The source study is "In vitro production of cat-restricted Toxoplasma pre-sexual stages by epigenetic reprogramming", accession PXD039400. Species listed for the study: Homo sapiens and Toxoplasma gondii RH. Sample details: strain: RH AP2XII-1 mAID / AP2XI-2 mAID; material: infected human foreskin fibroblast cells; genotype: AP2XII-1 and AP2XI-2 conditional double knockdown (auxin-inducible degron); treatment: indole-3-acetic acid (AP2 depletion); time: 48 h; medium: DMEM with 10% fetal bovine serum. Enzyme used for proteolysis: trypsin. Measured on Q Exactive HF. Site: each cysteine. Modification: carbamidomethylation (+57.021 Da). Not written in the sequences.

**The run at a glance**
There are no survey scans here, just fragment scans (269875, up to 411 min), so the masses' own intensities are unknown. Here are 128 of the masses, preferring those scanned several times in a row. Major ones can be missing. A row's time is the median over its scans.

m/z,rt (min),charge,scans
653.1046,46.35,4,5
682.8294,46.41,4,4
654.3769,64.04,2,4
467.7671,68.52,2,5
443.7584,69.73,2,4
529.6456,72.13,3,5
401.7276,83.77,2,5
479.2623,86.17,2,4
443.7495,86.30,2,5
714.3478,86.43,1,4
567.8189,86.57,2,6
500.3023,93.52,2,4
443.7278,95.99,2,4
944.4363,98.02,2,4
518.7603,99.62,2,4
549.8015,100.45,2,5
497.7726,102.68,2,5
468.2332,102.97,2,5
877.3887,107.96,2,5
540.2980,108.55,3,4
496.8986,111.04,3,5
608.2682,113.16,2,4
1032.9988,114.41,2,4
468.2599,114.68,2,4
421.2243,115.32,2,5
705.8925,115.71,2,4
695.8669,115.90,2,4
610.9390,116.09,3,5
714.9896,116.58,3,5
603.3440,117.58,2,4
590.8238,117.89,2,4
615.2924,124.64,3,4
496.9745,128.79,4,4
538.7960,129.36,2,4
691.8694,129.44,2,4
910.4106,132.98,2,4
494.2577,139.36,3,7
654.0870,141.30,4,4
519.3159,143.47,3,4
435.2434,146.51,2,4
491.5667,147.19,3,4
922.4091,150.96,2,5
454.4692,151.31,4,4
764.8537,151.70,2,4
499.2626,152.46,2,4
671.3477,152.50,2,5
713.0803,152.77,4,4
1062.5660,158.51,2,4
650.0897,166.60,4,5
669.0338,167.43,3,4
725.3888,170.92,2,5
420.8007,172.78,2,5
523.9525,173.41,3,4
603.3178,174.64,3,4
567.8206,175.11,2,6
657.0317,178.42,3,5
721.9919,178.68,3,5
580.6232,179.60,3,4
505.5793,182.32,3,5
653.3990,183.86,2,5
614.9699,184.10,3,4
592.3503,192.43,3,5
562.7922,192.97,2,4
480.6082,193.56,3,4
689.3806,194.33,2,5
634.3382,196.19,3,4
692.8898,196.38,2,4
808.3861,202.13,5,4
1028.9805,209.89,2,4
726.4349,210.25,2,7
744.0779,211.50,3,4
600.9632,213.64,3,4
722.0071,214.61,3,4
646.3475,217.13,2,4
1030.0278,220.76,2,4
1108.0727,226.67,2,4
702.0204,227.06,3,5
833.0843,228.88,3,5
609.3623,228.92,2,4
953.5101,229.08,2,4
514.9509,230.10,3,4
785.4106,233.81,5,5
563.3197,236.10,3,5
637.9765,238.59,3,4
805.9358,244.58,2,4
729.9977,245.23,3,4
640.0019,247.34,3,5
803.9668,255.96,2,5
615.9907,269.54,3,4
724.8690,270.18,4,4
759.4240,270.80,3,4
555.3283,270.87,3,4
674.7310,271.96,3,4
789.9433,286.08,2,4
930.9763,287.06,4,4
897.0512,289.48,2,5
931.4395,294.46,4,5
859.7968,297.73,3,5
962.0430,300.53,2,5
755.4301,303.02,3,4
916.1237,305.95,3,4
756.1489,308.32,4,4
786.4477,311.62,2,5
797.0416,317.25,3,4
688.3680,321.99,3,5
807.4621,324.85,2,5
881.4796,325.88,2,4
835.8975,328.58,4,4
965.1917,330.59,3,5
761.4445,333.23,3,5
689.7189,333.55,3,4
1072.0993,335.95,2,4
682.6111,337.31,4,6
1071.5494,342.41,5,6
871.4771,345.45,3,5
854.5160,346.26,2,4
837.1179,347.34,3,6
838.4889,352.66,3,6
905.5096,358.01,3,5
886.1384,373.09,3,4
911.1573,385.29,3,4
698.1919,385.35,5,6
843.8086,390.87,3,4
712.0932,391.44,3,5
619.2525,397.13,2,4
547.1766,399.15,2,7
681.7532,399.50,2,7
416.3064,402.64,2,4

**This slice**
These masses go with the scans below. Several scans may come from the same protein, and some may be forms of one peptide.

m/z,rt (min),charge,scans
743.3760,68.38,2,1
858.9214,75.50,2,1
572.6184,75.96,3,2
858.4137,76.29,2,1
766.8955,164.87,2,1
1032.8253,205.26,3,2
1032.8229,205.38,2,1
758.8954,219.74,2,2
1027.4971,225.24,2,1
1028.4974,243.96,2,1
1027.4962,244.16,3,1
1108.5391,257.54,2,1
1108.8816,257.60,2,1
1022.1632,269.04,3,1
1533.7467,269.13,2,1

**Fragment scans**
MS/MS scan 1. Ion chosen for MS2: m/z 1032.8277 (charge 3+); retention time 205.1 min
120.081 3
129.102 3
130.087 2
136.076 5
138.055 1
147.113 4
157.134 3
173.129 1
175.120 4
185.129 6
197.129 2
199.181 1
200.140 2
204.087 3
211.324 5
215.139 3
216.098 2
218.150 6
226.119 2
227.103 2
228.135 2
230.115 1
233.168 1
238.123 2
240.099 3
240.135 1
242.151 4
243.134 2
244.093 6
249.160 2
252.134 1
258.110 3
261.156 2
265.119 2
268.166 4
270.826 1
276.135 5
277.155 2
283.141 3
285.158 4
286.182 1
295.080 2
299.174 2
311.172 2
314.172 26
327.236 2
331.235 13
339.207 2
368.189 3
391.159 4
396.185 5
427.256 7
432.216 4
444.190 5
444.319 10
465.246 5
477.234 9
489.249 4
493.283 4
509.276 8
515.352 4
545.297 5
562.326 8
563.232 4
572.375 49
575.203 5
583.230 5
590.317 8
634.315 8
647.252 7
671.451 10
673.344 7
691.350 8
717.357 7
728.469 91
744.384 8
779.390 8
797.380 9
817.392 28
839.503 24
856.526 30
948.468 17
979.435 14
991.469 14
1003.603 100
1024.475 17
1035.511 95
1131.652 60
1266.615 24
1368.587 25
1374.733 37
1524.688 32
Ion assignments: y1 = 147.113, y2 = 218.150, y3 = 331.235, y4 = 444.319, y5 = 515.352, y6 = 572.375, y7 = 671.451, y8 = 728.469, y9 = 856.526, y10 = 1003.603, y11 = 1131.652, y13 = 1374.733, b2 = 185.129, b3 = 314.172, b4 = 427.256, b5 = 590.317, b8 = 948.468, b9 = 1035.511, y1-18 = 129.102, y1-17 = 130.087, y2-18 = 200.140, y9-17 = 839.503, a2 = 157.134, a5 = 562.326, internal-EL-28 = 215.139, internal-QS = 216.098, internal-VGA = 228.135, internal-EQ-28 = 230.115, internal-EQ-18 = 240.099, internal-GAI = 242.151, internal-EL = 243.134, internal-EN = 244.093, internal-LY-28 = 249.160, internal-EQ = 258.110, internal-YT = 265.119, internal-QF = 276.135, internal-LY = 277.155, internal-QGV = 285.158, internal-M[Oxidation]M[Oxidation] = 295.080, internal-AELY = 477.234, F immonium = 120.081, Y immonium = 136.076
Putative IDs:
1) LAELYTEQSM[Oxidation]M[Oxidation]TYENEQFQGVGAILAK: high

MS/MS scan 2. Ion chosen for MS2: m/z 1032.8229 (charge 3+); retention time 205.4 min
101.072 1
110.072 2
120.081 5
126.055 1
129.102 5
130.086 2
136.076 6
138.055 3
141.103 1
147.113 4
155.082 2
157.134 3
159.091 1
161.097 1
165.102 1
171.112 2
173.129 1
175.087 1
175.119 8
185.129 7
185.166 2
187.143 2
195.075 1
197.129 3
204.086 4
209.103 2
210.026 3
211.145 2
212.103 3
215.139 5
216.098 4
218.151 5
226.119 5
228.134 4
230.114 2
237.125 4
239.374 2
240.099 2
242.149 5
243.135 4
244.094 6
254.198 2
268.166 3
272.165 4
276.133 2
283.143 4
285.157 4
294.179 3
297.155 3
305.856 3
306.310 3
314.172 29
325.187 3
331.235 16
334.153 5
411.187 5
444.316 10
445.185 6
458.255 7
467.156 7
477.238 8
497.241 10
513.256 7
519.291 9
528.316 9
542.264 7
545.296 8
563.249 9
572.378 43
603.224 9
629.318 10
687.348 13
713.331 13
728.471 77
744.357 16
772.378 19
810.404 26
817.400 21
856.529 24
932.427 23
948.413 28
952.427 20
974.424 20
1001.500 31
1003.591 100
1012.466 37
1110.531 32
Same precursor as scan 1 and at about the same time. Shared peaks include that scan's y1, y2, y3, y4, y6, y8, y9 and y10.
Ion assignments: y1 = 147.113, y2 = 218.151, y3 = 331.235, y4 = 444.316, y6 = 572.378, y8 = 728.471, y9 = 856.529, y10 = 1003.591, b2 = 185.129, b3 = 314.172, y1-18 = 129.102, y1-17 = 130.086, a2 = 157.134, internal-VGA = 228.134, internal-GAI = 242.149, internal-QGV = 285.157, internal-AELY = 477.238, Q immonium = 101.072, F immonium = 120.081, Y immonium = 136.076
Putative IDs:
1) LAELYTEQSM[Oxidation]M[Oxidation]TYENEQFQGVGAILAK: fairly high

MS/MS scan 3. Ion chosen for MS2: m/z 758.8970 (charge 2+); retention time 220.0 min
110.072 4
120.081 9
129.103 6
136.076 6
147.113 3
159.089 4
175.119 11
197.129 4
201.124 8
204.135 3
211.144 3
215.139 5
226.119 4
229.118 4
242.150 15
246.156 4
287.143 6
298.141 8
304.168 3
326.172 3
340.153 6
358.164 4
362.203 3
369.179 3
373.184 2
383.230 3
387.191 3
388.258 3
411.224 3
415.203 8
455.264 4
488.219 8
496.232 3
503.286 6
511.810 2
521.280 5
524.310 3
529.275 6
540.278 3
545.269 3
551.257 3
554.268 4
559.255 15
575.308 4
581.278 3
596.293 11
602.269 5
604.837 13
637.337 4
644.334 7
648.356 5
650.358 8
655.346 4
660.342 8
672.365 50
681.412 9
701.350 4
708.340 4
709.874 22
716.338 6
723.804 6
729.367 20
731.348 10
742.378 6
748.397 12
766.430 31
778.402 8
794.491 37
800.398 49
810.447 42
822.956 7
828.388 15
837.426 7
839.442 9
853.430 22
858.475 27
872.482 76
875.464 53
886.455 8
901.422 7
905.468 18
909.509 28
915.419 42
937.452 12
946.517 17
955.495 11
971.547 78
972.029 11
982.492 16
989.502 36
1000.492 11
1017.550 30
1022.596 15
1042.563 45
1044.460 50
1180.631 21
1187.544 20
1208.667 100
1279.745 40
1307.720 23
Ion assignments: y1 = 147.113, y2 = 204.135, y4 = 388.258, y5 = 503.286, y6 = 650.358, y7 = 778.402, y8 = 875.464, y9 = 989.502, y12(2+) = 672.365, b2 = 287.143, b3 = 415.203, y1-18 = 129.103, F immonium = 120.081
Putative IDs:
1) [Acetyl]-MLQLNPQFDAIGK: fairly high

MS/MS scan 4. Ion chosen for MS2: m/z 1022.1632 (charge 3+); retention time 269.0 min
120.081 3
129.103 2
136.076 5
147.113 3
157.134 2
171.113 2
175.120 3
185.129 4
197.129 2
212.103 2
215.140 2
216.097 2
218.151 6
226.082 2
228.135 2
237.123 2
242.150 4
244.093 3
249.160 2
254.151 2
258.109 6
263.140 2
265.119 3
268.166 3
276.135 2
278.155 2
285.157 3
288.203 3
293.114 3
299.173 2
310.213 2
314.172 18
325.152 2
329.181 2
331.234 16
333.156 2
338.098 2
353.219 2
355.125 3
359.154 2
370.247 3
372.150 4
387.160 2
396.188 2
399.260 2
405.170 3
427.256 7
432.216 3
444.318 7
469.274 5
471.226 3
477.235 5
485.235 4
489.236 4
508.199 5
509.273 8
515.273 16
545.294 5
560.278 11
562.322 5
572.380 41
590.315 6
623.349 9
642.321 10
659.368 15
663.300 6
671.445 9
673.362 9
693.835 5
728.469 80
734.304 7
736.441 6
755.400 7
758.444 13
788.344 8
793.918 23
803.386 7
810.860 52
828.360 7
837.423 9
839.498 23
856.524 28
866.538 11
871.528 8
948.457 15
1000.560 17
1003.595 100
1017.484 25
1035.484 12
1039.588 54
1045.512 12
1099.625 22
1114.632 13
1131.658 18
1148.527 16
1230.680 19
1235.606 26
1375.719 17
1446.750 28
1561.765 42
Compared with scan 2, this peptide measures about 31.98 Da lighter. Recurring here: scan 2's y1, y2, y3, y4, y6, y8, y9 and y10.
Ion assignments: y1 = 147.113, y2 = 218.151, y3 = 331.234, y4 = 444.318, y6 = 572.380, y7 = 671.445, y8 = 728.469, y9 = 856.524, y10 = 1003.595, y11 = 1131.658, b2 = 185.129, b3 = 314.172, b4 = 427.256, b5 = 590.315, b8 = 948.457, y1-18 = 129.103, y9-17 = 839.498, y11-17 = 1114.632, b6-18 = 673.362, b9-18 = 1017.484, b10-18 = 1148.527, a2 = 157.134, a4 = 399.260, a5 = 562.322, internal-QS = 216.097, internal-EN-18 = 226.082, internal-VGA = 228.135, internal-YT-28 = 237.123, internal-GAI = 242.150, internal-EN = 244.093, internal-EQ = 258.109, internal-YT = 265.119, internal-QF = 276.135, internal-QGV = 285.157, internal-YE = 293.114, internal-FQG = 333.156, internal-TEQ = 359.154, internal-NEQ = 372.150, internal-AELY = 477.235, F immonium = 120.081, Y immonium = 136.076
Putative IDs:
1) LAELYTEQSMMTYENEQFQGVGAILAK: high

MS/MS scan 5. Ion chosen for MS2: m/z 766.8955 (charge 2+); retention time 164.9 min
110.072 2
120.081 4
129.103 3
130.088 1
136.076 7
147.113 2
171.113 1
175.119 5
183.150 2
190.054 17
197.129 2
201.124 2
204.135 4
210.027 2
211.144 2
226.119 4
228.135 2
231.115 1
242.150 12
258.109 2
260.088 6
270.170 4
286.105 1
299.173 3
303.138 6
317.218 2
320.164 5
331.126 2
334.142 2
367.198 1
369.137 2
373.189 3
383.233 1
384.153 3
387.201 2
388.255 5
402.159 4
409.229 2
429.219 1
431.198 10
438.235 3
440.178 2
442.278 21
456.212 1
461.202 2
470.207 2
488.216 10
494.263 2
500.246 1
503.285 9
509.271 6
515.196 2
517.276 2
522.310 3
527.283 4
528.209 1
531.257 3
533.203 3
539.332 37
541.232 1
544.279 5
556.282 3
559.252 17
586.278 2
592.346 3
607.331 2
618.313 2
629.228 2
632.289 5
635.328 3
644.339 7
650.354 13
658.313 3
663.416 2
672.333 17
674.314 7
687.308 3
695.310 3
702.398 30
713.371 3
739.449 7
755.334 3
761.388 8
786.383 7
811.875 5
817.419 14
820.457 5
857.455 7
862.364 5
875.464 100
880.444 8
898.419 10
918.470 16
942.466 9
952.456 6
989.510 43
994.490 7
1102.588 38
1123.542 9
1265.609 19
Relative to scan 3, this peptide measures about 16.00 Da heavier. The peaks in common include scan 3's y1, y2, y4, y5, y6, y8 and y9. Moved by the same mass: scan 3's b2 to 303.138, b3 to 431.198.
Ion assignments: y1 = 147.113, y2 = 204.135, y3 = 317.218, y4 = 388.255, y5 = 503.285, y6 = 650.354, y8 = 875.464, y8(2+) = 438.235, y9 = 989.510, y10 = 1102.588, b1 = 190.054, b2 = 303.138, b3 = 431.198, b4 = 544.279, b5 = 658.313, y1-18 = 129.103, y1-17 = 130.088, y7-17 = 761.388, y8-18 = 857.455, b3-64 = 367.198, internal-AIG = 242.150, internal-FDA = 334.142, internal-PQF = 373.189, internal-PQFD = 488.216, internal-PQFDA = 559.252, internal-PQFDAI = 672.333, F immonium = 120.081
Putative IDs:
1) [Acetyl]-M[Oxidation]LQLNPQFDAIGK: high

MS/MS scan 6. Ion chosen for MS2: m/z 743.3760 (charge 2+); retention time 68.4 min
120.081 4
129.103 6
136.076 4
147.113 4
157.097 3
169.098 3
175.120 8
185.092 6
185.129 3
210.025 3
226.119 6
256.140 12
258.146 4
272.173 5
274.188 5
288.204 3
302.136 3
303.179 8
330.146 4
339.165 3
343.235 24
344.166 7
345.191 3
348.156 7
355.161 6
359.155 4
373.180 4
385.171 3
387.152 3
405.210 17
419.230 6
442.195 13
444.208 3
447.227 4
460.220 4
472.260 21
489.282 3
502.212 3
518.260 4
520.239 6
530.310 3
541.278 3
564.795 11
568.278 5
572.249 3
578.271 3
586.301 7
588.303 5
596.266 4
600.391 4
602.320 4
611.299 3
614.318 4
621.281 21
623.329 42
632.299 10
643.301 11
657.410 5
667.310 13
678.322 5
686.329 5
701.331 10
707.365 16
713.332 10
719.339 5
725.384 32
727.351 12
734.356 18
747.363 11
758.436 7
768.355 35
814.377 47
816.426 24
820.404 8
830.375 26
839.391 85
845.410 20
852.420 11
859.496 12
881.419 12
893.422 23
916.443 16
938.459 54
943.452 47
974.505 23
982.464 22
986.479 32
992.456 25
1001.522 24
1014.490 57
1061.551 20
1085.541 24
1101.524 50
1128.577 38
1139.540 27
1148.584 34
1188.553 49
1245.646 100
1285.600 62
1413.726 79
Ion assignments: y1 = 147.113, y4 = 472.260, y5 = 586.301, y6 = 701.331, y7 = 830.375, y8 = 943.452, b4 = 359.155, b10 = 1014.490, y1-18 = 129.103, b2-18 = 169.098, b3-18 = 226.119, a10 = 986.479, precursor-18(2+) = 734.356
Putative IDs:
1) VSGDLAIEDNPPMK: medium

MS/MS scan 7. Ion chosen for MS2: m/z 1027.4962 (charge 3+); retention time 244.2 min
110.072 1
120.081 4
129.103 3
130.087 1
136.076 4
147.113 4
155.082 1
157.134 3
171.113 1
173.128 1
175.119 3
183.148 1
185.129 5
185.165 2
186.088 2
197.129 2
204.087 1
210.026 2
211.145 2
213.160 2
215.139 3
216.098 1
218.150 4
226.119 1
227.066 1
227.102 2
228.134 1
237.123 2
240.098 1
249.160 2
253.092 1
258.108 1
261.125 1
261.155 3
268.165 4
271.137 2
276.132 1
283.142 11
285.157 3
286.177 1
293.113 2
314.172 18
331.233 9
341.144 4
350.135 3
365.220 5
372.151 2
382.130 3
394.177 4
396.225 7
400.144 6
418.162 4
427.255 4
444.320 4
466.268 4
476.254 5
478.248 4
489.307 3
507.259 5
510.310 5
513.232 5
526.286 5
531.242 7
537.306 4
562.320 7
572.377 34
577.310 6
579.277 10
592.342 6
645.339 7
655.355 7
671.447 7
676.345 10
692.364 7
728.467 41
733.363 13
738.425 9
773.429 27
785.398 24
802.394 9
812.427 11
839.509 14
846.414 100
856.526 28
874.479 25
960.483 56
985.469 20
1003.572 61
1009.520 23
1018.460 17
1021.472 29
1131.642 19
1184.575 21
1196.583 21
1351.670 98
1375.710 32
Relative to scan 2, this peptide measures about 15.98 Da lighter. Shared peaks include scan 2's b3, y1, y2, y3, y4, y6, y8 and y9.
Ion assignments: y1 = 147.113, y2 = 218.150, y3 = 331.233, y4 = 444.320, y6 = 572.377, y7 = 671.447, y8 = 728.467, y9 = 856.526, y11 = 1131.642, b2 = 185.129, b3 = 314.172, b4 = 427.255, y1-18 = 129.103, y1-17 = 130.087, y9-17 = 839.509, b7-18 = 802.394, a2 = 157.134, a3 = 286.177, internal-VGA = 228.134, internal-QGV = 285.157, internal-NEQ = 372.151, F immonium = 120.081, Y immonium = 136.076
Putative IDs:
1) LAELYTEQSMM[Oxidation]TYENEQFQGVGAILAK: low
2) LAELYTEQSM[Oxidation]MTYENEQFQGVGAILAK: low

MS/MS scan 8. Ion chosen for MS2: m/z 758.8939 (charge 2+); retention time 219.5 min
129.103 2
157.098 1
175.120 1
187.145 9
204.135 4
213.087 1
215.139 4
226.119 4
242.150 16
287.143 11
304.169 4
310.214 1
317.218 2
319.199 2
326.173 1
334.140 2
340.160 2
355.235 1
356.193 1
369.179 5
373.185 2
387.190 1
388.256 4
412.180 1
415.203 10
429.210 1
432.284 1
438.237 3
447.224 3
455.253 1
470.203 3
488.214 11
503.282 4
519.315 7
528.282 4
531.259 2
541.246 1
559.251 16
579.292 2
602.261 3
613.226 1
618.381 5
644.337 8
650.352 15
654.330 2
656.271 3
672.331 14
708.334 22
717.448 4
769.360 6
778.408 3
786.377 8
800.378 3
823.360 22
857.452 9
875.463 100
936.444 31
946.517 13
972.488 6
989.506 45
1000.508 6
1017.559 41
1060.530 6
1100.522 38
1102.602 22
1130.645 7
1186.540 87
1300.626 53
Same precursor as scan 3. Shared peaks include that scan's b3, y2, y4, y5, y6, y7, y8 and y9.
Ion assignments: y2 = 204.135, y3 = 317.218, y4 = 388.256, y5 = 503.282, y6 = 650.352, y7 = 778.408, y8 = 875.463, y8(2+) = 438.237, y9 = 989.506, y10 = 1102.602, b2 = 287.143, b3 = 415.203, b4 = 528.282, y1-18 = 129.103, y8-18 = 857.452, y9-17 = 972.488, internal-AIG = 242.150, internal-FDA = 334.140, internal-NPQ = 340.160, internal-LQL = 355.235, internal-QLN = 356.193, internal-PQF = 373.185, internal-FDAI = 447.224, internal-PQFD = 488.214, internal-PQFDA = 559.251
Putative IDs:
1) [Acetyl]-MLQLNPQFDAIGK: high
Looks chimeric with: TIISYIDEQFER [z=2] - y1 = 175.120, b2 = 215.139, y4 = 579.292, y5 = 708.334, y6 = 823.360, y7 = 936.444, y9 = 1186.540

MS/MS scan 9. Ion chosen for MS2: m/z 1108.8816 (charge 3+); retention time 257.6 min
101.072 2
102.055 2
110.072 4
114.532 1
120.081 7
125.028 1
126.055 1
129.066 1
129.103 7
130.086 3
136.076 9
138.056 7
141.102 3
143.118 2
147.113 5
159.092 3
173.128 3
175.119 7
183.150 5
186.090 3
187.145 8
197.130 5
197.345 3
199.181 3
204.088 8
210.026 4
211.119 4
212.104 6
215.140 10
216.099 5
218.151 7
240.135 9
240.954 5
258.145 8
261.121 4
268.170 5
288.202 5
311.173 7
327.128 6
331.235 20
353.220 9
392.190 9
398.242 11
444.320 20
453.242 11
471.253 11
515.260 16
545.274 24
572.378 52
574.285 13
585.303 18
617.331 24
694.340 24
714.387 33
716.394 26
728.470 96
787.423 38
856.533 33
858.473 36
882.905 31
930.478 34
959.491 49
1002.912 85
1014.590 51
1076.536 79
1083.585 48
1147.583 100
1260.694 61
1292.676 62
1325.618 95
Ion assignments: y1 = 147.113, y2 = 218.151, y3 = 331.235, y4 = 444.320, y6 = 572.378, y8 = 728.470, y9 = 856.533, y12 = 1260.694, b2 = 258.145, y1-18 = 129.103, y1-17 = 130.086, b2-18 = 240.135, b3-18 = 353.220, a1 = 102.055, Q immonium = 101.072, F immonium = 120.081, Y immonium = 136.076
Putative IDs:
1) EKLAELYTEQSMMTYENEQFQGVGAILAK as its M+3 isotope: fairly high

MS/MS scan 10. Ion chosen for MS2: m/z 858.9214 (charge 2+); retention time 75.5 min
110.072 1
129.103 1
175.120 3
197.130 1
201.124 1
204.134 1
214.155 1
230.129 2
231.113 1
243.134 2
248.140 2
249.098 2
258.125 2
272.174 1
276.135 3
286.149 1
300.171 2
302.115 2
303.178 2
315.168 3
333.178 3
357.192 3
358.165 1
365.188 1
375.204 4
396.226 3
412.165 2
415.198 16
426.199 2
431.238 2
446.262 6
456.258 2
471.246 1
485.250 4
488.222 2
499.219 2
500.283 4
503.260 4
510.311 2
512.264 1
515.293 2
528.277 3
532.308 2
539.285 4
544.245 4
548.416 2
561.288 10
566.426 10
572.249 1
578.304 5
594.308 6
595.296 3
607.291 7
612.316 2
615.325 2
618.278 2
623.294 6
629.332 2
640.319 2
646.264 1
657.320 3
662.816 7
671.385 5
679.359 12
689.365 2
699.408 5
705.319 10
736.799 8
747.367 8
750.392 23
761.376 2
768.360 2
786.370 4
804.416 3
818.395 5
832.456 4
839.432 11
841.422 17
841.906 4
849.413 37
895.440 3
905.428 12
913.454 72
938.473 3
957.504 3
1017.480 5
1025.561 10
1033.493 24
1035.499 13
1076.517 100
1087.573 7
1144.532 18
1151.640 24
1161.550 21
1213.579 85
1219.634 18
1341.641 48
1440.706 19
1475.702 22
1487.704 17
Ion assignments: y1 = 175.120, y2 = 303.178, y4 = 431.238, y5 = 578.304, y6 = 679.359, y7 = 750.392, y8 = 913.454, y9 = 1076.517, y10 = 1213.579, y10(2+) = 607.291, y11 = 1341.641, y12 = 1440.706, b2 = 276.135, b3 = 375.204, b4 = 503.260, b5 = 640.319, y2-17 = 286.149, y8-18 = 895.440, b2-18 = 258.125, b3-18 = 357.192, b4-18 = 485.250, b5-17 = 623.294, b11-18(2+) = 662.816, a2 = 248.140, precursor-18(2+) = 849.413, internal-YYAT = 499.219, internal-FVQH = 512.264, H immonium = 110.072
Putative IDs:
1) QFVQHYYATFGAQR as its M+1 isotope: high

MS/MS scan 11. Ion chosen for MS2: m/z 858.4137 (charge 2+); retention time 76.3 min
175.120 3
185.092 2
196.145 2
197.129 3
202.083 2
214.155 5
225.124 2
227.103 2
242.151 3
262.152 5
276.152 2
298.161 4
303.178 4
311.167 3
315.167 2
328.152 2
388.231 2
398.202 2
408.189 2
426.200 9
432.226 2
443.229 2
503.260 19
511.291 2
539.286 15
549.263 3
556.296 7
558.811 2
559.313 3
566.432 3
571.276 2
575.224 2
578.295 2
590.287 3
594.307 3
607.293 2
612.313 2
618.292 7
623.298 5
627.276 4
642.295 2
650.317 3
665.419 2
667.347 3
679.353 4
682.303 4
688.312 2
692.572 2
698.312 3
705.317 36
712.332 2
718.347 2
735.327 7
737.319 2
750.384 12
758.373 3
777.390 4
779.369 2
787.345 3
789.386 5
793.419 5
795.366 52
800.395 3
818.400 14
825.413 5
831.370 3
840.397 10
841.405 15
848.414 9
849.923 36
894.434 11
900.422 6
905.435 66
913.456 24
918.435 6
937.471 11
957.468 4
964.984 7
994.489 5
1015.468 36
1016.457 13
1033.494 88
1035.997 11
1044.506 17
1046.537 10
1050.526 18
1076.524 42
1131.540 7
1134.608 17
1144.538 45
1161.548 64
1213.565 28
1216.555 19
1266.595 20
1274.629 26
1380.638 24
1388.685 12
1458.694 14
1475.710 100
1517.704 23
Ion assignments: y1 = 175.120, y2 = 303.178, y5 = 578.295, y6 = 679.353, y7 = 750.384, y8 = 913.456, y9 = 1076.524, y10 = 1213.565, y10(2+) = 607.293, b4 = 503.260, y12-17(2+) = 712.332, b5-17 = 623.298
Putative IDs:
1) QFVQHYYATFGAQR: fairly high
Looks chimeric with: QISNLQQSISDAEQR [z=2] - b2 = 242.151, b4 = 443.229, y6 = 705.317, y7 = 818.400, y8 = 905.435, y9 = 1033.494, y10 = 1161.548, y11 = 1274.629, y12 = 1388.685, y13 = 1475.710

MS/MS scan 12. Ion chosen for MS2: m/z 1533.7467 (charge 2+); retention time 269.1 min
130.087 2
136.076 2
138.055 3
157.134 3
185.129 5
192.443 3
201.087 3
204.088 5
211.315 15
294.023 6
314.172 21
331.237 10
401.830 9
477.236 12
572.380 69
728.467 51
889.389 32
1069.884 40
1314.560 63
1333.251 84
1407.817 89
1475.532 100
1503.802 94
Ion assignments: y3 = 331.237, y6 = 572.380, y8 = 728.467, y14 = 1503.802, b2 = 185.129, b3 = 314.172, y1-17 = 130.087, a2 = 157.134, internal-AELY = 477.236, Y immonium = 136.076
Putative IDs:
1) LAELYTEQSMMTYENEQFQGVGAILAK as its M+2 isotope: low

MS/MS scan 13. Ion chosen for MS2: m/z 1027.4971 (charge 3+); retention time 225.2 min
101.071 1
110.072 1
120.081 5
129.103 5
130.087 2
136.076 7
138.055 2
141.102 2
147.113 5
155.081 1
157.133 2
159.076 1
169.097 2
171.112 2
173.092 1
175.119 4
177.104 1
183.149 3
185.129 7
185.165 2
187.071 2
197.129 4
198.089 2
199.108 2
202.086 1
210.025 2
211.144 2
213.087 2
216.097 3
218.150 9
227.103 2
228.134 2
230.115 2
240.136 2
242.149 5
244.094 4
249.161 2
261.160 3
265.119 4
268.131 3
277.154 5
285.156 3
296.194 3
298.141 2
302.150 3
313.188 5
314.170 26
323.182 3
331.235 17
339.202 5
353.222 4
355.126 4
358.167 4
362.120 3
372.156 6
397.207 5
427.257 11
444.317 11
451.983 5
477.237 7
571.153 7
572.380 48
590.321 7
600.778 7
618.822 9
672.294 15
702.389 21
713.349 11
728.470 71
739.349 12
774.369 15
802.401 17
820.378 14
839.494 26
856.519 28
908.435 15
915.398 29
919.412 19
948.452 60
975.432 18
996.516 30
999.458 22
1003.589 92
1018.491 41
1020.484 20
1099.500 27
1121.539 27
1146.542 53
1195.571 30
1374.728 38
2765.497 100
Against scan 2, this peptide measures about 15.98 Da lighter. Shared peaks include that scan's y1, y2, y3, y4, y6, y8, y9 and y10.
Ion assignments: y1 = 147.113, y2 = 218.150, y3 = 331.235, y4 = 444.317, y6 = 572.380, y8 = 728.470, y9 = 856.519, y10 = 1003.589, y13 = 1374.728, y21(2+) = 1195.571, b2 = 185.129, b3 = 314.170, b4 = 427.257, b5 = 590.321, b8 = 948.452, y1-18 = 129.103, y1-17 = 130.087, y9-17 = 839.494, b7-18 = 802.401, b9-17 = 1018.491, a2 = 157.133, internal-QS-18 = 198.089, internal-QS = 216.097, internal-VGA = 228.134, internal-GAI = 242.149, internal-EN = 244.094, internal-LY-28 = 249.161, internal-YT = 265.119, internal-LY = 277.154, internal-QGV = 285.156, internal-AELY = 477.237, Q immonium = 101.071, F immonium = 120.081, Y immonium = 136.076
Putative IDs:
1) LAELYTEQSMM[Oxidation]TYENEQFQGVGAILAK: low
2) LAELYTEQSM[Oxidation]MTYENEQFQGVGAILAK: low

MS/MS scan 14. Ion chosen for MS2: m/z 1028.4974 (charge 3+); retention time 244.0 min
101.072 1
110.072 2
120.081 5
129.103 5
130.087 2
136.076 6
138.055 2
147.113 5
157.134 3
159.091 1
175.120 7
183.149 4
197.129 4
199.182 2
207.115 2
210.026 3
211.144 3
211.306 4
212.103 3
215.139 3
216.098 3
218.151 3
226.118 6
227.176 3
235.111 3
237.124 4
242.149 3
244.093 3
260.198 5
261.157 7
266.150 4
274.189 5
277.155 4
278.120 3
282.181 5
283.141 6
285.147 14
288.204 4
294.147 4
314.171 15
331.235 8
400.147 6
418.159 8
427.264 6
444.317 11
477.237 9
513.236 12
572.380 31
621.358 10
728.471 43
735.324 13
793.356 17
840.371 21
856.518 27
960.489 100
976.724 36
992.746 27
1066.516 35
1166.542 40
Ion assignments: y1 = 147.113, y2 = 218.151, y3 = 331.235, y4 = 444.317, y6 = 572.380, y8 = 728.471, y9 = 856.518, b3 = 314.171, b10 = 1166.542, y1-18 = 129.103, y1-17 = 130.087, a2 = 157.134, internal-GAI = 242.149, internal-AELY = 477.237, Q immonium = 101.072, F immonium = 120.081, Y immonium = 136.076
Putative IDs:
1) LAELYTEQSMM[Oxidation]TYENEQFQGVGAILAK as its M+3 isotope: low
2) LAELYTEQSM[Oxidation]MTYENEQFQGVGAILAK as its M+3 isotope: very low

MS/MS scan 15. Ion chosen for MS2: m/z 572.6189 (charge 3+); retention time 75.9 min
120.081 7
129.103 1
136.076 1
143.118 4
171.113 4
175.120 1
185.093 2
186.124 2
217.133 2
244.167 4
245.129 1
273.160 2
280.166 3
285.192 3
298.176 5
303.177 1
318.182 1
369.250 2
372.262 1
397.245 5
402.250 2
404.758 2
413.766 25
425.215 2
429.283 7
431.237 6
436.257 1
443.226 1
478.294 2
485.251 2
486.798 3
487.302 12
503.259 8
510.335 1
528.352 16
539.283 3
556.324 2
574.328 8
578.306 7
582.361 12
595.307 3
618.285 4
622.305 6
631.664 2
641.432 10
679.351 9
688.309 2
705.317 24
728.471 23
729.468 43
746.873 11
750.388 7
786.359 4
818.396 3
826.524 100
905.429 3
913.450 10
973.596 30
The same neutral mass as scan 11, in a different charge state and at about the same time. The peaks in common include scan 11's b4, y1, y2, y5, y6, y7 and y8.
Ion assignments: y1 = 175.120, y2 = 303.177, y4 = 431.237, y5 = 578.306, y6 = 679.351, y7 = 750.388, y8 = 913.450, b4 = 503.259, b4-18 = 485.251, b5-18 = 622.305, b6-17 = 786.359, F immonium = 120.081, Y immonium = 136.076
Putative IDs:
1) QFVQHYYATFGAQR: fairly high
Looks chimeric with: AVFPSIVGKPK [z=2] - b2 = 171.113, y2 = 244.167, b3 = 318.182, y3 = 372.262, y4 = 429.283, y5 = 528.352, y6 = 641.432

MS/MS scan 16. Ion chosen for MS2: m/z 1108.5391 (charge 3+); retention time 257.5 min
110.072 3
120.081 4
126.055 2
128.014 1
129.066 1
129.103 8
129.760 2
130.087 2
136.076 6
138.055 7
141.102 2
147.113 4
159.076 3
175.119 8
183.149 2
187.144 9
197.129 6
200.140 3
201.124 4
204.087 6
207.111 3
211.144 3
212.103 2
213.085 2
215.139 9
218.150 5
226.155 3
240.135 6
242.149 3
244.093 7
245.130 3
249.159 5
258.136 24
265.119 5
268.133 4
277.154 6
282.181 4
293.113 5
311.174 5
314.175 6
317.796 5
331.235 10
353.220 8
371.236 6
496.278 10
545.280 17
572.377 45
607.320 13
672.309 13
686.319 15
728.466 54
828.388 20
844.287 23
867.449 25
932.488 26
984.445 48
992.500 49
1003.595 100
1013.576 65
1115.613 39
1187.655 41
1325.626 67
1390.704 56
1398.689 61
Ion assignments: y1 = 147.113, y2 = 218.150, y3 = 331.235, y6 = 572.377, y8 = 728.466, y10 = 1003.595, b14(2+) = 828.388, y1-18 = 129.103, y1-17 = 130.087, y2-18 = 200.140, y2-17 = 201.124, b2-18 = 240.135, b3-18 = 353.220, b5-18(2+) = 277.154, internal-GAI = 242.149, F immonium = 120.081, Y immonium = 136.076
Putative IDs:
1) EKLAELYTEQSMMTYEN[Deamidated]EQFQGVGAILAK as its M+1 isotope: low
2) EKLAELYTEQSMMTYENEQFQGVGAILAK as its M+2 isotope: very low
3) EKLAELYTEQSMMTYENEQ[Deamidated]FQGVGAILAK as its M+1 isotope: very low

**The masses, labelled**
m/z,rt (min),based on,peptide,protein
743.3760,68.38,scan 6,VSGDLAIEDNPPMK (uncertain),"Nuclear transport factor 2 (B9PGA4), if the peptide is right"
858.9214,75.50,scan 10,QFVQHYYATFGAQR as its M+1 isotope,Nuclear transport factor 2 (B9PGA4)
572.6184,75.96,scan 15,QFVQHYYATFGAQR,Nuclear transport factor 2 (B9PGA4)
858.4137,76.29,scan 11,QFVQHYYATFGAQR,Nuclear transport factor 2 (B9PGA4)
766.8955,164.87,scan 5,[Acetyl]-M[Oxidation]LQLNPQFDAIGK,Nuclear transport factor 2 (B9PGA4)
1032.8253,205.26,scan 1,LAELYTEQSM[Oxidation]M[Oxidation]TYENEQFQGVGAILAK,Nuclear transport factor 2 (B9PGA4)
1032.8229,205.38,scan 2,LAELYTEQSM[Oxidation]M[Oxidation]TYENEQFQGVGAILAK,Nuclear transport factor 2 (B9PGA4)
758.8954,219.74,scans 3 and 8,[Acetyl]-MLQLNPQFDAIGK,Nuclear transport factor 2 (B9PGA4)
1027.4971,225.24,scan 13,LAELYTEQSMM[Oxidation]TYENEQFQGVGAILAK (site uncertain),Nuclear transport factor 2 (B9PGA4)
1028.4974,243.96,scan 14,LAELYTEQSMM[Oxidation]TYENEQFQGVGAILAK as its M+3 isotope (site uncertain),Nuclear transport factor 2 (B9PGA4)
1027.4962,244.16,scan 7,LAELYTEQSMM[Oxidation]TYENEQFQGVGAILAK (site uncertain),Nuclear transport factor 2 (B9PGA4)
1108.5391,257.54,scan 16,EKLAELYTEQSMMTYEN[Deamidated]EQFQGVGAILAK as its M+1 isotope (uncertain),Nuclear transport factor 2 (B9PGA4)
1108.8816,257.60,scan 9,EKLAELYTEQSMMTYENEQFQGVGAILAK as its M+3 isotope,Nuclear transport factor 2 (B9PGA4)
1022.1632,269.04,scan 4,LAELYTEQSMMTYENEQFQGVGAILAK,Nuclear transport factor 2 (B9PGA4)
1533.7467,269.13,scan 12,LAELYTEQSMMTYENEQFQGVGAILAK as its M+2 isotope (uncertain),"Nuclear transport factor 2 (B9PGA4), if the peptide is right"

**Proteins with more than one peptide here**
- Scans 1, 2, 3, 4, 5, 7, 8, 9, 10, 11, 13, 14, 15 and 16: 4 peptides of Nuclear transport factor 2 (BN1205_022200, B9PGA4, Toxoplasma gondii). These scans cover residues 1-56 of its 125 residues. Scans 6 and 12 may belong here too.